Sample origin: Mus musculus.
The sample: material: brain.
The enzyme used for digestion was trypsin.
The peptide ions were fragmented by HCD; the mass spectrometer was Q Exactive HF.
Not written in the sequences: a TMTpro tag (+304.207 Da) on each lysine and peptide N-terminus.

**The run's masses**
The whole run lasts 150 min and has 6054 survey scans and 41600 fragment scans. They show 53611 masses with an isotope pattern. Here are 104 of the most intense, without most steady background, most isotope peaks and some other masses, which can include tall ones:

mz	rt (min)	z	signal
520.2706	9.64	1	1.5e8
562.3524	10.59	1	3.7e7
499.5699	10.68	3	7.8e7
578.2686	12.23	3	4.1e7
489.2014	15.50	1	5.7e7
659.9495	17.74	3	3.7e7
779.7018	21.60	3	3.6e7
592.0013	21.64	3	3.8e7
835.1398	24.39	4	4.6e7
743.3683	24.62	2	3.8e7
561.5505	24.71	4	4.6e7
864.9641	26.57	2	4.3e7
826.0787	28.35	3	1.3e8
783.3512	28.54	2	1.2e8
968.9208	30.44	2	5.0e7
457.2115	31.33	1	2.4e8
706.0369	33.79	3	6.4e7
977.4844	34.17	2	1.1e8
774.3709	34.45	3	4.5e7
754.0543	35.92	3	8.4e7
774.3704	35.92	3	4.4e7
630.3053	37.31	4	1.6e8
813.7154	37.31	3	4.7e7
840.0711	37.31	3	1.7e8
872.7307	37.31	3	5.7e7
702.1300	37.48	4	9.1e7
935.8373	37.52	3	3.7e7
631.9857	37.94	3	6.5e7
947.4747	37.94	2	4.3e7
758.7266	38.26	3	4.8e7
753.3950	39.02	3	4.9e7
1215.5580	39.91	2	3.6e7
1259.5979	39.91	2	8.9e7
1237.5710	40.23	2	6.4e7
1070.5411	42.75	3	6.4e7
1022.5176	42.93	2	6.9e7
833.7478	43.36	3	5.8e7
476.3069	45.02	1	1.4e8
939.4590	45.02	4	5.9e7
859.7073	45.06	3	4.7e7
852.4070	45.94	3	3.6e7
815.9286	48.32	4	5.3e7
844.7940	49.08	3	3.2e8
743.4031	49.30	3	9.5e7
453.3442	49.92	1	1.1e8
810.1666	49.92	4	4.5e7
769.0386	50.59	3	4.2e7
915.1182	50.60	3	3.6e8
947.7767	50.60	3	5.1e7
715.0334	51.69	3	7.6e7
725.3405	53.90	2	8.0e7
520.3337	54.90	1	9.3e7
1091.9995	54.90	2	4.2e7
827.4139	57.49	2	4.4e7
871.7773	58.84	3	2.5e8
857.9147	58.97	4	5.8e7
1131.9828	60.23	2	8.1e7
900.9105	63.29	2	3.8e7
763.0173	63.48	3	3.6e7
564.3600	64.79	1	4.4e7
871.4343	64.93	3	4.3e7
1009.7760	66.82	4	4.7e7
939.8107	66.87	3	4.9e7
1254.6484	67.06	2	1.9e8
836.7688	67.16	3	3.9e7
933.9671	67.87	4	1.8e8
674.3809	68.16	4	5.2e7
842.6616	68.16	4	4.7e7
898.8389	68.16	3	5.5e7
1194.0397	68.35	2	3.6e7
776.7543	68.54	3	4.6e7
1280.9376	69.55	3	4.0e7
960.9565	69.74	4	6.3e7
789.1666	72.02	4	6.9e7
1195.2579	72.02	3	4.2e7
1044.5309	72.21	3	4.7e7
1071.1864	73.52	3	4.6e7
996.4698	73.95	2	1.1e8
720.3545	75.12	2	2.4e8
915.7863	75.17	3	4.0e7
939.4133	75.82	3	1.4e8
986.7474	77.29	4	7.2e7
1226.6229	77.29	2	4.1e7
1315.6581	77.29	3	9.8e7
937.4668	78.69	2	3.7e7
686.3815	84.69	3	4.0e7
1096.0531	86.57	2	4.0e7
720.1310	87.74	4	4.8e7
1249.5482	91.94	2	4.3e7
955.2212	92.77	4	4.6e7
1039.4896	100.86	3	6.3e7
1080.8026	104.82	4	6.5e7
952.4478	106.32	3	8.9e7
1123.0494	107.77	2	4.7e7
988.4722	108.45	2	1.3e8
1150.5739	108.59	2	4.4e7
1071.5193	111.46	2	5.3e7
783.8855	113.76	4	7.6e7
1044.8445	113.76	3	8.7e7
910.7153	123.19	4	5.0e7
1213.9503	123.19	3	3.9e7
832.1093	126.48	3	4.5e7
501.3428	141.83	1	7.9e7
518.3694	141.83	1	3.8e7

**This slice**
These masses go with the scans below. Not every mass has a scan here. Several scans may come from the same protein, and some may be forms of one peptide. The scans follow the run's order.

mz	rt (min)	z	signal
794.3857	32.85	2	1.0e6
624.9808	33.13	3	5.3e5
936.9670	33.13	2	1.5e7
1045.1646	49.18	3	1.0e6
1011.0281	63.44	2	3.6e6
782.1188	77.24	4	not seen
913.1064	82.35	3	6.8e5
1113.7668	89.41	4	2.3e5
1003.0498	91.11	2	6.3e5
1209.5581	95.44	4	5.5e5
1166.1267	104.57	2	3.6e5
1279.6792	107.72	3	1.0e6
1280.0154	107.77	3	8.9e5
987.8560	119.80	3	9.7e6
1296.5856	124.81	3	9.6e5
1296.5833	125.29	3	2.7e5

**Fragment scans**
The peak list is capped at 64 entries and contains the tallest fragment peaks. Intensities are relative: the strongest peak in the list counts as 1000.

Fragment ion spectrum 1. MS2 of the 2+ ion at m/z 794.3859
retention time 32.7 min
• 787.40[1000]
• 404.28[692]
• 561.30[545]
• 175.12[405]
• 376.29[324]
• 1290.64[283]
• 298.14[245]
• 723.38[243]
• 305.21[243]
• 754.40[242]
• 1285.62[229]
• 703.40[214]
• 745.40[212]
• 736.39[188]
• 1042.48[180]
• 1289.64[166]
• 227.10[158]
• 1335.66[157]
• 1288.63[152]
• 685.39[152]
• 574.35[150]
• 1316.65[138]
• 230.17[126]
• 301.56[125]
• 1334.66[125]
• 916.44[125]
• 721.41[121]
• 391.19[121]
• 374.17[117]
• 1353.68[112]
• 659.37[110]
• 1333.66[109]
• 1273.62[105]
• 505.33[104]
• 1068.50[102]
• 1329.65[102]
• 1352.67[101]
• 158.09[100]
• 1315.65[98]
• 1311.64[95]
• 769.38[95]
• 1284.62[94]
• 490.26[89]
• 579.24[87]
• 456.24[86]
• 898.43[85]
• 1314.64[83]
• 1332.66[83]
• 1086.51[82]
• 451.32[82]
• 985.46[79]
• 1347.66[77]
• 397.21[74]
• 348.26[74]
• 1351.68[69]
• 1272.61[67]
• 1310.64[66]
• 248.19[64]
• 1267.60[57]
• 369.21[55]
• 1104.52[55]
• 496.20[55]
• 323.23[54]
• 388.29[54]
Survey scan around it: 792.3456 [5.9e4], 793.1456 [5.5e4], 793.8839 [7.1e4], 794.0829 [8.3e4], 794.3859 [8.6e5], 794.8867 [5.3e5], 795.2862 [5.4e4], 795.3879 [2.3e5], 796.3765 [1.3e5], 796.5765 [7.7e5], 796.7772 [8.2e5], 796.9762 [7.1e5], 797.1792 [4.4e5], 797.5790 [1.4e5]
Interpretation: VTS[+79.9663]EPEAVSER
Confidence in the match: confident
Runners-up: none
From: Microtubule-associated protein 2 (Map2, P20357)
Fragment matches: 787.40 (y(7)), 404.28 (b(1)), 561.30 (y(5)), 175.12 (y(1)), 376.29 (a(1)), 298.14 (int PEA), 305.21 (whole tag), 703.40 (b(4)-H3PO4), 745.40 (precursor-H3PO4++), 227.10 (int EP), 574.35 (b(3)-H3PO4), 916.44 (y(8)), 391.19 (y(3)), 374.17 (y(3)-NH3), 505.33 (b(2)), 158.09 (y(1)-NH3), 769.38 (y(7)-H2O), 490.26 (y(4)), 898.43 (b(5)), 1086.51 (y(10)-H3PO4), 985.46 (y(9)-H3PO4), 397.21 (int PEAV)

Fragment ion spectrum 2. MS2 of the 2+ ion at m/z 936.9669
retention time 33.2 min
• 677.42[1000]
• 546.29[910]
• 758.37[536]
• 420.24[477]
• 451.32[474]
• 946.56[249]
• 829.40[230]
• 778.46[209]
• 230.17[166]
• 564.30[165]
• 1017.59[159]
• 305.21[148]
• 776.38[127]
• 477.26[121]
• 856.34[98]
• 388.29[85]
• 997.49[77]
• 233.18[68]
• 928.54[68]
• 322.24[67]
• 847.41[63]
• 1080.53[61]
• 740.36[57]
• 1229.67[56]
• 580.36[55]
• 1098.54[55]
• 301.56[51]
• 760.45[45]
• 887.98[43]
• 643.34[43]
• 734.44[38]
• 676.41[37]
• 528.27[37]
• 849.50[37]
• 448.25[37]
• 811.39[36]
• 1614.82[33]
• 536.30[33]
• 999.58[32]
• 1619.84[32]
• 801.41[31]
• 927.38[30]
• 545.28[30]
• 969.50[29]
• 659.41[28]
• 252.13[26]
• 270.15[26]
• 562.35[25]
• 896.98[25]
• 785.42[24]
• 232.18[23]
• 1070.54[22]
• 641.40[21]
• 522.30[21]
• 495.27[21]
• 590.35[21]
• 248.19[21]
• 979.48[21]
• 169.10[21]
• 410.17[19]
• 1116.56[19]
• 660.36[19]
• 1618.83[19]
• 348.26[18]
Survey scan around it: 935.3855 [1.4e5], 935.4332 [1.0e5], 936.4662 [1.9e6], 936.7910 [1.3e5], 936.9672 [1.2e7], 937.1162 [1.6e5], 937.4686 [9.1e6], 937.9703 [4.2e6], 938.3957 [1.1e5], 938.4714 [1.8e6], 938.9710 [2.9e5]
Interpretation: DGS[+79.9663]PDAPATPEK
Confidence in the match: confident
Runners-up: none
From: Microtubule-associated protein 2 (Map2, P20357)
Fragment matches: 677.42 (y(3)), 546.29 (b(3)-H3PO4), 758.37 (b(5)-H3PO4), 420.24 (b(1)), 451.32 (y(1)), 946.56 (y(6)), 829.40 (b(6)-H3PO4), 778.46 (y(4)), 1017.59 (y(7)), 305.21 (whole tag), 477.26 (b(2)), 856.34 (b(5)), 997.49 (b(8)-H3PO4), 928.54 (y(6)-H2O), 1229.67 (y(9)), 580.36 (y(2)), 1098.54 (b(9)-H3PO4), 760.45 (y(4)-H2O), 887.98 (precursor-H3PO4++), 643.34 (b(4)-H3PO4), 849.50 (y(5)), 999.58 (y(7)-H2O), 927.38 (b(6)), 659.41 (y(3)-H2O), 252.13 (int PAT-H2O), 270.15 (int PAT), 562.35 (y(2)-H2O), 169.10 (int AP)

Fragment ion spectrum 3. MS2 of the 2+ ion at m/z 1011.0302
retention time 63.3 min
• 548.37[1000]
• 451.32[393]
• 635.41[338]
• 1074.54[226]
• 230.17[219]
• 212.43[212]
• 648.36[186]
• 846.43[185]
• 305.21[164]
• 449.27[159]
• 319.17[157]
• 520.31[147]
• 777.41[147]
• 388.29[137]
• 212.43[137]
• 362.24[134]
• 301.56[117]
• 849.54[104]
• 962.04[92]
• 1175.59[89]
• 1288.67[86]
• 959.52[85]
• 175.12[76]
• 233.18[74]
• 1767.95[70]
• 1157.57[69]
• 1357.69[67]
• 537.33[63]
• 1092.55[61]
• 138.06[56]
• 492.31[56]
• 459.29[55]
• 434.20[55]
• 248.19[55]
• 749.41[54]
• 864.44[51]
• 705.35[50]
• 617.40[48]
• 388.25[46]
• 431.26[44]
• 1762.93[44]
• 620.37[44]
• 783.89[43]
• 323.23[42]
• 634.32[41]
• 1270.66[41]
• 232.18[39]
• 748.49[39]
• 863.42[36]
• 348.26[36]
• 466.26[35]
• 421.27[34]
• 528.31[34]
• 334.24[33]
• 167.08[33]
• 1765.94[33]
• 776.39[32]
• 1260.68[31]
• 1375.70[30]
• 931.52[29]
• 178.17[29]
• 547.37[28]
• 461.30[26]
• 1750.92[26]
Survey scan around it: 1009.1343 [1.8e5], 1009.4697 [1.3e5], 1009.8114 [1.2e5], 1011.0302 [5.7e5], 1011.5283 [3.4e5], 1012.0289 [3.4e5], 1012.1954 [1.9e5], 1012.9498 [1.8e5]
Interpretation: GSAQES[+79.9663]LDTISPK
Confidence in the match: probable
Runners-up: GSAQESLDT[+79.9663]ISPK, unlikely
From: Microtubule-associated protein 2 (Map2, P20357)
Fragment matches, taking the likeliest candidate: 548.37 (y(2)), 451.32 (y(1)), 635.41 (y(3)), 1074.54 (b(8)-H3PO4), 648.36 (b(4)), 846.43 (b(6)-H3PO4), 305.21 (whole tag), 449.27 (b(2)), 520.31 (b(3)), 777.41 (b(5)), 362.24 (b(1)), 849.54 (y(5)), 962.04 (precursor-H3PO4++), 1175.59 (b(9)-H3PO4), 1288.67 (b(10)-H3PO4), 959.52 (b(7)-H3PO4), 492.31 (a(3)), 749.41 (a(5)), 617.40 (y(3)-H2O), 431.26 (b(2)-H2O), 620.37 (a(4)), 748.49 (y(4)), 421.27 (a(2)), 334.24 (a(1)), 1375.70 (b(11)-H3PO4)

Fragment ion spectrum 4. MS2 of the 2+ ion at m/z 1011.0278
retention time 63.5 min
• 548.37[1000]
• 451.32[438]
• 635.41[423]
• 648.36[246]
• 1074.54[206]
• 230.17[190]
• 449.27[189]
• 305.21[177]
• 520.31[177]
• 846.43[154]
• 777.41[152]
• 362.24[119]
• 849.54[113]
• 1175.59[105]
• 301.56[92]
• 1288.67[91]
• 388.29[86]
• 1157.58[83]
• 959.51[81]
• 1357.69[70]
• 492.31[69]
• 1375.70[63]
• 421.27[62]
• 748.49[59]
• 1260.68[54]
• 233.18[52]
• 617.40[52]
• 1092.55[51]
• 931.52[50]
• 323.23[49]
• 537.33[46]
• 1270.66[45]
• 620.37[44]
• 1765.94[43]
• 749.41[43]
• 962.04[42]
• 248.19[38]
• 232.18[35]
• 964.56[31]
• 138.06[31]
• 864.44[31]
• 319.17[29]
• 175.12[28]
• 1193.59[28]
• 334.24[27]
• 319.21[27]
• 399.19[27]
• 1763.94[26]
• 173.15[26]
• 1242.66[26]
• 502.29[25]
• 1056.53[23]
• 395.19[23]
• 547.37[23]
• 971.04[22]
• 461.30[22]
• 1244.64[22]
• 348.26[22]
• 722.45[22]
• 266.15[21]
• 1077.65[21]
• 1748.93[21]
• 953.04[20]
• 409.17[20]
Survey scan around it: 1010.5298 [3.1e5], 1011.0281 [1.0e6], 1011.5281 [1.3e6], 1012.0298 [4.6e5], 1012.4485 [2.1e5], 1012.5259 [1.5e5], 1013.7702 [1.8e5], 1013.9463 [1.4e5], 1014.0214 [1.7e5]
The same precursor as scan 3 and at about the same time. Recurring here: that scan's b(3), b(4), b(5), y(1), y(2), y(3), y(4) and y(5).
Interpretation: GSAQES[+79.9663]LDTISPK
Confidence in the match: confident
Runners-up: none
From: Microtubule-associated protein 2 (Map2, P20357)
Fragment matches: 548.37 (y(2)), 451.32 (y(1)), 635.41 (y(3)), 648.36 (b(4)), 1074.54 (b(8)-H3PO4), 449.27 (b(2)), 305.21 (whole tag), 520.31 (b(3)), 846.43 (b(6)-H3PO4), 777.41 (b(5)), 362.24 (b(1)), 849.54 (y(5)), 1175.59 (b(9)-H3PO4), 1288.67 (b(10)-H3PO4), 959.51 (b(7)-H3PO4), 492.31 (a(3)), 1375.70 (b(11)-H3PO4), 421.27 (a(2)), 748.49 (y(4)), 617.40 (y(3)-H2O), 620.37 (a(4)), 749.41 (a(5)), 962.04 (precursor-H3PO4++), 964.56 (y(6)), 334.24 (a(1)), 502.29 (b(3)-H2O), 1244.64 (y(8)), 1077.65 (y(7))

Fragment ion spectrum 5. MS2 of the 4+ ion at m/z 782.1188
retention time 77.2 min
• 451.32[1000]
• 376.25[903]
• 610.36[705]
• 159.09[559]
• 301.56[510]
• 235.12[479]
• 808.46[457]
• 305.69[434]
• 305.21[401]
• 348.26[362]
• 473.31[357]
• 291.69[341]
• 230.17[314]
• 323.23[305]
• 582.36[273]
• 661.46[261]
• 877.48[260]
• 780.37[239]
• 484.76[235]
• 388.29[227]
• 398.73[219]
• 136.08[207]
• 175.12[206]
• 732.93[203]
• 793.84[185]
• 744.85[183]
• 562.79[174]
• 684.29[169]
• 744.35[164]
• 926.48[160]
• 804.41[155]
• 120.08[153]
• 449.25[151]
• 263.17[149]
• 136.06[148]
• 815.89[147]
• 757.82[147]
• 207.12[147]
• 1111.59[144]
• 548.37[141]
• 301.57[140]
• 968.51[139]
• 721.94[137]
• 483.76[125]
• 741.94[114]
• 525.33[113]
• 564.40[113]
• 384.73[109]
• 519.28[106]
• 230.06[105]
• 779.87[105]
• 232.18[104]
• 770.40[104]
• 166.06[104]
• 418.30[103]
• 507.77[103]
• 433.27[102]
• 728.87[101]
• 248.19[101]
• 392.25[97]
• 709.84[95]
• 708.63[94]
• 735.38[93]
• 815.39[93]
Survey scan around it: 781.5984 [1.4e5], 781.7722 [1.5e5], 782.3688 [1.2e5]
Interpretation: APHWTS[+79.9663]ASLTEAAAHPHS[+79.9663]PEMK as its M+1 isotope
Confidence in the match: probable
Runners-up: APHWT[+79.9663]SASLTEAAAHPHS[+79.9663]PEMK as its M+1 isotope, unlikely
From: Microtubule-associated protein 2 (Map2, P20357)
Fragment matches, taking the likeliest candidate: 451.32 (y(1)), 376.25 (b(1)), 610.36 (b(3)), 159.09 (imm W), 235.12 (int PH), 808.46 (y(4)), 305.69 (b(3)++), 305.21 (whole tag), 348.26 (a(1)), 473.31 (b(2)), 291.69 (y(2)++), 582.36 (y(2)), 877.48 (y(5)-H3PO4), 780.37 (y(11)++), 398.73 (b(4)++), 744.85 (y(10)++), 562.79 (b(8)-H3PO4++), 449.25 (b(5)++), 207.12 (int PH-CO), 1111.59 (y(7)-H3PO4), 483.76 (b(6)-H3PO4++), 519.28 (b(7)-H3PO4++), 507.77 (y(6)-H3PO4++), 709.84 (b(10)-H2O++)

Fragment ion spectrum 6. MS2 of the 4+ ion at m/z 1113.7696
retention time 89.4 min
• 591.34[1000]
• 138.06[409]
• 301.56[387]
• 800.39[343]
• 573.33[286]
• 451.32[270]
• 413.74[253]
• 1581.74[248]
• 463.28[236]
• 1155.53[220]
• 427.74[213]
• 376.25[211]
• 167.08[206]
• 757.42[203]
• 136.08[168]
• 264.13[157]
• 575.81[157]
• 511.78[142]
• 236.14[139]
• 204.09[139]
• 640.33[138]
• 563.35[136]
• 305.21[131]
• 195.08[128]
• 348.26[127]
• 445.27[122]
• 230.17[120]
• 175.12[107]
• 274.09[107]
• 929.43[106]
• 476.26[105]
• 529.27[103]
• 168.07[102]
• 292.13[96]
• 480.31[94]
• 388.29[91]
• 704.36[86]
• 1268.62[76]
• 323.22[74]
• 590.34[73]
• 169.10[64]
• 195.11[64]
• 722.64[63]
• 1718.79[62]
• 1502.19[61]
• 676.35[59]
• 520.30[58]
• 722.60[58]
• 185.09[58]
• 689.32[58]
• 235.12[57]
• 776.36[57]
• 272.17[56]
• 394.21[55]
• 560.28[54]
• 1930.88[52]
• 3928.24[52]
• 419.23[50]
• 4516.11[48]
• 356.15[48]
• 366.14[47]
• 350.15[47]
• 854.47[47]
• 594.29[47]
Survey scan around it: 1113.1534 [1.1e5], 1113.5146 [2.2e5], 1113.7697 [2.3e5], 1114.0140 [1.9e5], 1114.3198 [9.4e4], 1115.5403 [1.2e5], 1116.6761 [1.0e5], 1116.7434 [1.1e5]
Interpretation: ASQPS[+79.9663]PPAQEAGYSTLAQSYTPDHPSELPEEPSSPQER as its M+2 isotope
Confidence in the match: probable
Runners-up: none
From: Microtubule-associated protein 2 (Map2, P20357)
Fragment matches: 591.34 (b(3)), 800.39 (y(7)), 573.33 (b(3)-H2O), 1581.74 (y(14)), 463.28 (b(2)), 1155.53 (y(10)), 376.25 (b(1)), 167.08 (int PS-H2O), 757.42 (b(5)-H3PO4), 136.08 (imm Y), 563.35 (a(3)), 305.21 (whole tag), 348.26 (a(1)), 445.27 (b(2)-H2O), 175.12 (y(1)), 929.43 (y(8)), 529.27 (y(4)), 292.13 (int AGY), 1268.62 (y(11)), 169.10 (int PA), 195.11 (int PP), 1718.79 (y(15)), 185.09 (int PS), 235.12 (int HP), 394.21 (int PPAQ), 1930.88 (y(17)), 356.15 (int PEE), 350.15 (int PDH), 854.47 (b(6)-H3PO4), 594.29 (int PPAQEA)

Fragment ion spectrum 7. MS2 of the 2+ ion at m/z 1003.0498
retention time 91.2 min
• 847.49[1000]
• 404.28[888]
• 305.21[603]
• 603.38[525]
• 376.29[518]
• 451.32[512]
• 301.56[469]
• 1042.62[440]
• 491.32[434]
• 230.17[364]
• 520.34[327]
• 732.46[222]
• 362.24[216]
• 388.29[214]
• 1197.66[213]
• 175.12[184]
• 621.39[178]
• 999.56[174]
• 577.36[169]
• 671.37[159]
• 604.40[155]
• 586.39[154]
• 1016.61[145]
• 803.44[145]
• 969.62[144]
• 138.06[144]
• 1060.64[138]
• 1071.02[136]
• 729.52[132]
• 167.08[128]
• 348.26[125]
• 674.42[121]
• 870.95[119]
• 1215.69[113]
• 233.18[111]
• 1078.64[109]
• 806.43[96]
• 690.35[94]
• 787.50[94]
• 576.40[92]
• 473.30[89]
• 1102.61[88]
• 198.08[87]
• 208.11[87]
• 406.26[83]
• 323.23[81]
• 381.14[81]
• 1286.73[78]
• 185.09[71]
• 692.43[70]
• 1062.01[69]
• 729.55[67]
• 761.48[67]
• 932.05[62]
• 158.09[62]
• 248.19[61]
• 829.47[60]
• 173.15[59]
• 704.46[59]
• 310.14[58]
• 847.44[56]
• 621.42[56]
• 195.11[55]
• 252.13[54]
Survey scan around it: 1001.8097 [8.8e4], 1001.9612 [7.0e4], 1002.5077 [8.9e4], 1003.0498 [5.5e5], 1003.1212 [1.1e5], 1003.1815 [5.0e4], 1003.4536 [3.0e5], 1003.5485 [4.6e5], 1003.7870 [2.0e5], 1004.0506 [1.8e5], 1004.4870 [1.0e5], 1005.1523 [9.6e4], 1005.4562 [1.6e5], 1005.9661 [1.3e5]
Interpretation: VSLQDPSALATS[+79.9663]K
Confidence in the match: probable
Runners-up: none
From: Microtubule-associated protein 2 (Map2, P20357)
Fragment matches: 847.49 (b(5)), 404.28 (b(1)), 305.21 (whole tag), 376.29 (a(1)), 451.32 (y(1)), 491.32 (b(2)), 520.34 (y(2)-H3PO4), 732.46 (b(4)), 621.39 (y(3)-H3PO4), 604.40 (b(3)), 586.39 (b(3)-H2O), 1060.64 (y(8)-H3PO4), 167.08 (int PS-H2O), 1215.69 (b(9)), 576.40 (a(3)), 473.30 (b(2)-H2O), 1102.61 (b(8)), 1286.73 (b(10)), 185.09 (int PS), 692.43 (y(4)-H3PO4), 829.47 (b(5)-H2O), 704.46 (a(4))

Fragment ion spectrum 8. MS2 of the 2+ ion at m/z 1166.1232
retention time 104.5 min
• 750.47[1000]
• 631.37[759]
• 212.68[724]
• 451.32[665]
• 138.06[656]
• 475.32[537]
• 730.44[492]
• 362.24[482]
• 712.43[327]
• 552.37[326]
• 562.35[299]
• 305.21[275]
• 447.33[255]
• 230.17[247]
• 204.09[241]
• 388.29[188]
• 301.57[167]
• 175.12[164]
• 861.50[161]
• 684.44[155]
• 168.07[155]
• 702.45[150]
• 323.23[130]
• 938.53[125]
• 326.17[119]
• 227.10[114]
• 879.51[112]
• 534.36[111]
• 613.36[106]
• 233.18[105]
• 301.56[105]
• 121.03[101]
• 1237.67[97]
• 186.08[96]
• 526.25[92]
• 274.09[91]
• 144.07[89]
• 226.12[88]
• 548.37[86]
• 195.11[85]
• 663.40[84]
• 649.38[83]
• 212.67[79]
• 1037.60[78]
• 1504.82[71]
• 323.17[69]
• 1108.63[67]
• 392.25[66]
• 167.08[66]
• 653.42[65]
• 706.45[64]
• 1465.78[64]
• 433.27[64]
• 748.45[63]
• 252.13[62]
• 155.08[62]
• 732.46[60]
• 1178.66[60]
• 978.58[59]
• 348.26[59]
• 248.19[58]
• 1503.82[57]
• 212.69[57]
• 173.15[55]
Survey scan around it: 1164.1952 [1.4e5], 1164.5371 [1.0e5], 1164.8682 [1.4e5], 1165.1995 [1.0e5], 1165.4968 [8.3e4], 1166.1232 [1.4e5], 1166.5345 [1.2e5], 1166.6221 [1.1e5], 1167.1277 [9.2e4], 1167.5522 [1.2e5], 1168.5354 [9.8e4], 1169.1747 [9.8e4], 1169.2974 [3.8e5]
Interpretation: GLSS[+79.9663]VPEVAEVEPTTK
Confidence in the match: confident
Runners-up: none
From: Microtubule-associated protein 2 (Map2, P20357)
Fragment matches: 750.47 (y(4)), 631.37 (b(4)-H3PO4), 451.32 (y(1)), 475.32 (b(2)), 730.44 (b(5)-H3PO4), 362.24 (b(1)), 552.37 (y(2)), 562.35 (b(3)), 305.21 (whole tag), 447.33 (a(2)), 861.50 (y(5)-H2O), 326.17 (int VPE), 227.10 (int PE), 879.51 (y(5)), 534.36 (a(3)), 526.25 (int PEVAE), 1504.82 (y(11) 13C), 653.42 (y(3)), 732.46 (y(4)-H2O), 1178.66 (y(8)), 978.58 (y(6)), 1503.82 (y(11))

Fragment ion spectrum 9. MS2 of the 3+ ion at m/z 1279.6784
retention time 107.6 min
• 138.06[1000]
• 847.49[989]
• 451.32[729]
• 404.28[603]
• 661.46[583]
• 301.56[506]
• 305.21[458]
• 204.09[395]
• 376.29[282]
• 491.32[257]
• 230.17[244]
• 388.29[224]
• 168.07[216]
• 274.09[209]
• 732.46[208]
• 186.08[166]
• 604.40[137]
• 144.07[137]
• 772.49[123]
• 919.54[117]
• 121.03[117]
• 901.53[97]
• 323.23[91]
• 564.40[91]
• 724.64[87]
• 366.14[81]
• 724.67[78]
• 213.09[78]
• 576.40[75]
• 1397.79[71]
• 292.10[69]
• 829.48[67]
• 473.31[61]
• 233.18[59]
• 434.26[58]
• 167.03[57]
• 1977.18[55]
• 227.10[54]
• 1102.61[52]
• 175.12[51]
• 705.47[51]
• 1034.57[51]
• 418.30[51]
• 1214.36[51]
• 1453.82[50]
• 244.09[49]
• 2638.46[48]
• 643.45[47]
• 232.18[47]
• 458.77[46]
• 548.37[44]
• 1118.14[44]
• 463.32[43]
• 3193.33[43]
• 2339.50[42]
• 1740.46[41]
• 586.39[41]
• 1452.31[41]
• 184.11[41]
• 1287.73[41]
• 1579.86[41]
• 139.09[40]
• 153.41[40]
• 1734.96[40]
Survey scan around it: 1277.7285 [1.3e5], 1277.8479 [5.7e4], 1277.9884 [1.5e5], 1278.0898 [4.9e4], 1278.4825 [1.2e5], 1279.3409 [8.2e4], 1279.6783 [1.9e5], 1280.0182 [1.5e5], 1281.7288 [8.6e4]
Interpretation: VSLQDPSALATS[+79.9663]KES[+79.9663]SKDEEPLK as its M+1 isotope
Confidence in the match: unlikely
Runners-up: VSLQDPSALAT[+79.9663]SKES[+79.9663]SKDEEPLK as its M+1 isotope, unlikely; VSLQDPSALAT[+79.9663]S[+79.9663]KESSKDEEPLK as its M+1 isotope, unlikely; VSLQDPSALATS[+79.9663]KESS[+79.9663]KDEEPLK as its M+1 isotope, unlikely
From: Microtubule-associated protein 2 (Map2, P20357), if the peptide is right
Fragment matches, taking the likeliest candidate: 847.49 (b(5)), 451.32 (y(1)), 404.28 (b(1)), 661.46 (y(3)), 305.21 (whole tag), 376.29 (a(1)), 491.32 (b(2)), 732.46 (b(4)), 604.40 (b(3)), 772.49 (y(4)-H2O), 919.54 (y(5)), 901.53 (y(5)-H2O), 564.40 (y(2)), 213.09 (int DP), 576.40 (a(3)), 829.48 (b(5)-H2O), 473.31 (b(2)-H2O), 227.10 (int EP), 1102.61 (b(8)), 1034.57 (y(6)), 244.09 (int QD), 643.45 (y(3)-H2O), 463.32 (a(2)), 586.39 (b(3)-H2O)

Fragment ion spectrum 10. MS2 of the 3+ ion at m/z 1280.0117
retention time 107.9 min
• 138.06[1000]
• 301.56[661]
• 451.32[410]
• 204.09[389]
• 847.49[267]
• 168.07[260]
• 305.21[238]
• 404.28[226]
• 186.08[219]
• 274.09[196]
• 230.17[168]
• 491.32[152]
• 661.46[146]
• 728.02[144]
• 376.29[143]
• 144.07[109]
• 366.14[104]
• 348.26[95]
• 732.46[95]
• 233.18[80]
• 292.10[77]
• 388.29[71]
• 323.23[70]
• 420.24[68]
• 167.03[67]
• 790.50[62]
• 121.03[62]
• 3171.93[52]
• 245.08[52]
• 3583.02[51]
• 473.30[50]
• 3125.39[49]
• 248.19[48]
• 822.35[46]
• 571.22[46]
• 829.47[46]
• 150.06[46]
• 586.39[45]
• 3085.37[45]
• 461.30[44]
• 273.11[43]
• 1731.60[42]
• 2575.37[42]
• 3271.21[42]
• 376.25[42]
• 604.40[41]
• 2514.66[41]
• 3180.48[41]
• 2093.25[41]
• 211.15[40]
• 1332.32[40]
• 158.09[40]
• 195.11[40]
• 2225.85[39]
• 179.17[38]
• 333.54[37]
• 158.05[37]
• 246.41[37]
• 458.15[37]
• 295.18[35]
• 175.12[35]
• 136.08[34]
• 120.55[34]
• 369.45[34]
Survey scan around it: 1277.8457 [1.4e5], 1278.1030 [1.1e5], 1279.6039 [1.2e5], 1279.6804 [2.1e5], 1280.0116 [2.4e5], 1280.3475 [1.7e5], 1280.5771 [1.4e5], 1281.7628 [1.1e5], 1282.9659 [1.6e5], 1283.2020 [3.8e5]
Interpretation: VSLQDPS[+79.9663]ALATSKES[+79.9663]SKDEEPLK as its M+2 isotope
Confidence in the match: unlikely
Runners-up: VSLQDPS[+79.9663]ALATSKESS[+79.9663]KDEEPLK as its M+2 isotope, unlikely; VSLQDPS[+79.9663]ALATS[+79.9663]KESSKDEEPLK as its M+2 isotope, unlikely; VSLQDPS[+79.9663]ALAT[+79.9663]SKESSKDEEPLK as its M+2 isotope, unlikely
From: Microtubule-associated protein 2 (Map2, P20357), if the peptide is right
Fragment matches, taking the likeliest candidate: 451.32 (y(1)), 847.49 (b(5)), 305.21 (whole tag), 404.28 (b(1)), 491.32 (b(2)), 661.46 (y(3)), 376.29 (a(1)), 732.46 (b(4)), 790.50 (y(4)), 473.30 (b(2)-H2O), 829.47 (b(5)-H2O), 586.39 (b(3)-H2O), 604.40 (b(3))

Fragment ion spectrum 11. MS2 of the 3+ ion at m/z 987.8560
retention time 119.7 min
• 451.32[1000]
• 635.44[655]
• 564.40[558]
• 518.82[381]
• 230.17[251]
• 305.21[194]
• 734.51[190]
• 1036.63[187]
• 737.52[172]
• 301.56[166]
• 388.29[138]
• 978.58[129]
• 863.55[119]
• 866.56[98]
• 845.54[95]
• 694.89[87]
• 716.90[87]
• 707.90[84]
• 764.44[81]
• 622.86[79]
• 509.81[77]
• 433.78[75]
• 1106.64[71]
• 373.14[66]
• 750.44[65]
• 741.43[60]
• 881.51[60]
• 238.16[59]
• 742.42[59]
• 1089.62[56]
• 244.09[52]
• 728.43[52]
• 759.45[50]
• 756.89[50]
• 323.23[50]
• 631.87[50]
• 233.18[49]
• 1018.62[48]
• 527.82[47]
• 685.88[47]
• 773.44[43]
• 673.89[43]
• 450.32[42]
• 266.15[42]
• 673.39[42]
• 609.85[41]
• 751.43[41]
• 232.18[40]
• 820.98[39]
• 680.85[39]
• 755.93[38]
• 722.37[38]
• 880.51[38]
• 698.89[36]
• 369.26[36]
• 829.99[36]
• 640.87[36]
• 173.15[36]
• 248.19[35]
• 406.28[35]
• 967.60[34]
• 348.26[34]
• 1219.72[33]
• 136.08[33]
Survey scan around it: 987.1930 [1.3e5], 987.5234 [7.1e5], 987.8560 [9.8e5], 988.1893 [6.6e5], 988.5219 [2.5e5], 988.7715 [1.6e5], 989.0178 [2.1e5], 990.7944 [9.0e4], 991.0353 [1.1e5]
Interpretation: KETS[+79.9663]PET[+79.9663]SLIQDEVALK as its M+1 isotope
Confidence in the match: probable
Runners-up: KETS[+79.9663]PETS[+79.9663]LIQDEVALK as its M+1 isotope, unlikely
From: Microtubule-associated protein 2 (Map2, P20357)
Fragment matches, taking the likeliest candidate: 451.32 (y(1)), 635.44 (y(3)), 564.40 (y(2)), 518.82 (b(4)-H3PO4++), 305.21 (whole tag), 734.51 (y(4)), 1036.63 (b(4)-H3PO4), 737.52 (b(1)), 978.58 (y(6)), 863.55 (y(5)), 866.56 (b(2)), 845.54 (y(5)-H2O), 433.78 (b(2)++), 1106.64 (y(7)), 373.14 (int QDE), 1089.62 (y(7)-NH3), 244.09 (int QD), 631.87 (b(6)-H3PO4++), 680.85 (b(6)++), 722.37 (b(7)-H3PO4++), 369.26 (b(1)++), 967.60 (b(3)), 1219.72 (y(8))

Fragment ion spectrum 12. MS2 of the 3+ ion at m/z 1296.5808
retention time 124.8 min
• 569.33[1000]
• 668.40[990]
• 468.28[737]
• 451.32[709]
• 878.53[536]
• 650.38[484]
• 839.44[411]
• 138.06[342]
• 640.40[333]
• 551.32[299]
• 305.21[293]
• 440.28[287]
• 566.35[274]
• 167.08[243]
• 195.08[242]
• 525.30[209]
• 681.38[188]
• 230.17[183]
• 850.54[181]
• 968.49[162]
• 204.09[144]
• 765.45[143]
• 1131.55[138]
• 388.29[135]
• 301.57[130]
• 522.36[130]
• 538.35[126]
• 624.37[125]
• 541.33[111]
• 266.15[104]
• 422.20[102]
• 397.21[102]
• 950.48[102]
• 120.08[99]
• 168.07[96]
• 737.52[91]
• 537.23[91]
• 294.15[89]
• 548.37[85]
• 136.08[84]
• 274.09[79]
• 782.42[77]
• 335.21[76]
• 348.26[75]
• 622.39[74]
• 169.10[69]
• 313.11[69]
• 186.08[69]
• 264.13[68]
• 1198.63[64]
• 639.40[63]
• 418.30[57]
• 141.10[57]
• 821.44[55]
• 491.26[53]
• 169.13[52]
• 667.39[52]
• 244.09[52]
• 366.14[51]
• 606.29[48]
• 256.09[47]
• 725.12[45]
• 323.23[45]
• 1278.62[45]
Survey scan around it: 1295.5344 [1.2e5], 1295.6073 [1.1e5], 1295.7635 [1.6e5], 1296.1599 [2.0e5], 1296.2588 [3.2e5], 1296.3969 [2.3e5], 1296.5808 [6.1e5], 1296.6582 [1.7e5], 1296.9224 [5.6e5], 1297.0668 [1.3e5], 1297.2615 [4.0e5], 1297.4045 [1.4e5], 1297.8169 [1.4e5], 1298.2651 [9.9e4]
Interpretation: YTVPLPS[+79.9663]PVQDS[+79.9663]EN[+0.9840]LSGESGSFYEGTDDK
Confidence in the match: possible
Runners-up: YTVPLPS[+79.9663]PVQ[+0.9840]DS[+79.9663]ENLSGESGSFYEGTDDK, unlikely; YTVPLPS[+79.9663]PVQDS[+79.9663]ENLSGESGSFYEGTDDK as its M+1 isotope, unlikely; YTVPLPS[+79.9663]PVQDSENLS[+79.9663]GESGSFYEGTDDK as its M+1 isotope, unlikely
From: Microtubule-associated protein 2 (Map2, P20357), if the peptide is right
Fragment matches, taking the likeliest candidate: 569.33 (b(2)), 668.40 (b(3)), 468.28 (b(1)), 451.32 (y(1)), 878.53 (b(5)), 650.38 (b(3)-H2O), 839.44 (y(5)), 640.40 (a(3)), 551.32 (b(2)-H2O), 305.21 (whole tag), 440.28 (a(1)), 566.35 (y(2)), 681.38 (y(3)), 850.54 (a(5)), 968.49 (y(6)), 765.45 (b(4)), 1131.55 (y(7)), 541.33 (a(2)), 950.48 (y(6)-H2O), 120.08 (imm F), 136.08 (imm Y), 782.42 (y(4)), 821.44 (y(5)-H2O), 244.09 (int QD), 1278.62 (y(8))

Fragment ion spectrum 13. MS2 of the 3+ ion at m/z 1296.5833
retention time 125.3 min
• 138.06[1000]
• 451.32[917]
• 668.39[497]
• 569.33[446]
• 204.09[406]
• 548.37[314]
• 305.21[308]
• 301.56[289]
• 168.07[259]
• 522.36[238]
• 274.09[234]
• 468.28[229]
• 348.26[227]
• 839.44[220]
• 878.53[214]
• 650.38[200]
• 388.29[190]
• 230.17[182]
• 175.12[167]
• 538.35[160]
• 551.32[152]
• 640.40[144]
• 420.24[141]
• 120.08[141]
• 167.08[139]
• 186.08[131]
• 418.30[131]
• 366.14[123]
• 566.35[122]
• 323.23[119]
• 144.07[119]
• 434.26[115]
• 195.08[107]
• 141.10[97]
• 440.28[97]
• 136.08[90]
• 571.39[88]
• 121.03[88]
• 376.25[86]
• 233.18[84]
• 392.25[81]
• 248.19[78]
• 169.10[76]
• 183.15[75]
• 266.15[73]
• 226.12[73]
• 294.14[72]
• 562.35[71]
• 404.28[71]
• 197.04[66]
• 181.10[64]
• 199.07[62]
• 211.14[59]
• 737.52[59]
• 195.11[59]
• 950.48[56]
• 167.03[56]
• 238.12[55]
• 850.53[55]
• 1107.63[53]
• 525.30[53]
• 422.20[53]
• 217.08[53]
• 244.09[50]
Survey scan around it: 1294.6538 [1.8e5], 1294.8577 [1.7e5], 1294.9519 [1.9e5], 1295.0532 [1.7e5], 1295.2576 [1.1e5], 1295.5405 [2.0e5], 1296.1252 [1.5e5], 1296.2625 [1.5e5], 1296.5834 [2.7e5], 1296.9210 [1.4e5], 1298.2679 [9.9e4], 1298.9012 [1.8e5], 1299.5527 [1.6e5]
Interpretation: YTVPLPS[+79.9663]PVQDS[+79.9663]EN[+0.9840]LSGESGSFYEGTDDK
Confidence in the match: possible
Runners-up: YTVPLPS[+79.9663]PVQ[+0.9840]DS[+79.9663]ENLSGESGSFYEGTDDK, unlikely; YTVPLPS[+79.9663]PVQDS[+79.9663]ENLSGESGSFYEGTDDK as its M+1 isotope, unlikely; YTVPLPS[+79.9663]PVQDSENLS[+79.9663]GESGSFYEGTDDK as its M+1 isotope, unlikely
From: Microtubule-associated protein 2 (Map2, P20357), if the peptide is right
Fragment matches, taking the likeliest candidate: 451.32 (y(1)), 668.39 (b(3)), 569.33 (b(2)), 305.21 (whole tag), 468.28 (b(1)), 839.44 (y(5)), 878.53 (b(5)), 650.38 (b(3)-H2O), 551.32 (b(2)-H2O), 640.40 (a(3)), 120.08 (imm F), 566.35 (y(2)), 440.28 (a(1)), 136.08 (imm Y), 950.48 (y(6)-H2O), 850.53 (a(5))

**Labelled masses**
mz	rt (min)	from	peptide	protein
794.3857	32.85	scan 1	VTS[+79.9663]EPEAVSER	Map2
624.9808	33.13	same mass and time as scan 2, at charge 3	DGS[+79.9663]PDAPATPEK	Map2
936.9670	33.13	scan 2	DGS[+79.9663]PDAPATPEK	Map2
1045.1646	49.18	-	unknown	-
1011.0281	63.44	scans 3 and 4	GSAQES[+79.9663]LDTISPK	Map2
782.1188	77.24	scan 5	APHWTS[+79.9663]ASLTEAAAHPHS[+79.9663]PEMK as its M+1 isotope (site uncertain)	Map2
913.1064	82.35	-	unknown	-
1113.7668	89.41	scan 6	ASQPS[+79.9663]PPAQEAGYSTLAQSYTPDHPSELPEEPSSPQER as its M+2 isotope	Map2
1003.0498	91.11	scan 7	VSLQDPSALATS[+79.9663]K	Map2
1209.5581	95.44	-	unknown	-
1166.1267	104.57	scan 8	GLSS[+79.9663]VPEVAEVEPTTK	Map2
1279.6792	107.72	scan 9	VSLQDPSALATS[+79.9663]KES[+79.9663]SKDEEPLK as its M+1 isotope (only a guess)	Map2, if the peptide is right
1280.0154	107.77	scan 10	VSLQDPS[+79.9663]ALATSKES[+79.9663]SKDEEPLK as its M+2 isotope (only a guess)	Map2, if the peptide is right
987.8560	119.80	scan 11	KETS[+79.9663]PET[+79.9663]SLIQDEVALK as its M+1 isotope (site uncertain)	Map2
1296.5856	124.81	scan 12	YTVPLPS[+79.9663]PVQDS[+79.9663]EN[+0.9840]LSGESGSFYEGTDDK (only a guess)	Map2, if the peptide is right
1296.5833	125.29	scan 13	YTVPLPS[+79.9663]PVQDS[+79.9663]EN[+0.9840]LSGESGSFYEGTDDK (only a guess)	Map2, if the peptide is right

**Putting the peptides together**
- Scans 1, 2, 3, 4, 5, 6, 7, 8 and 11: 8 peptides of Microtubule-associated protein 2 (Map2, P20357). These scans cover residues 11-32, 350-362, 518-528, 598-610, 622-659, 1020-1035, 1158-1174 and 1350-1361 of its 1828 residues. Scans 9, 10, 12 and 13 may belong here too.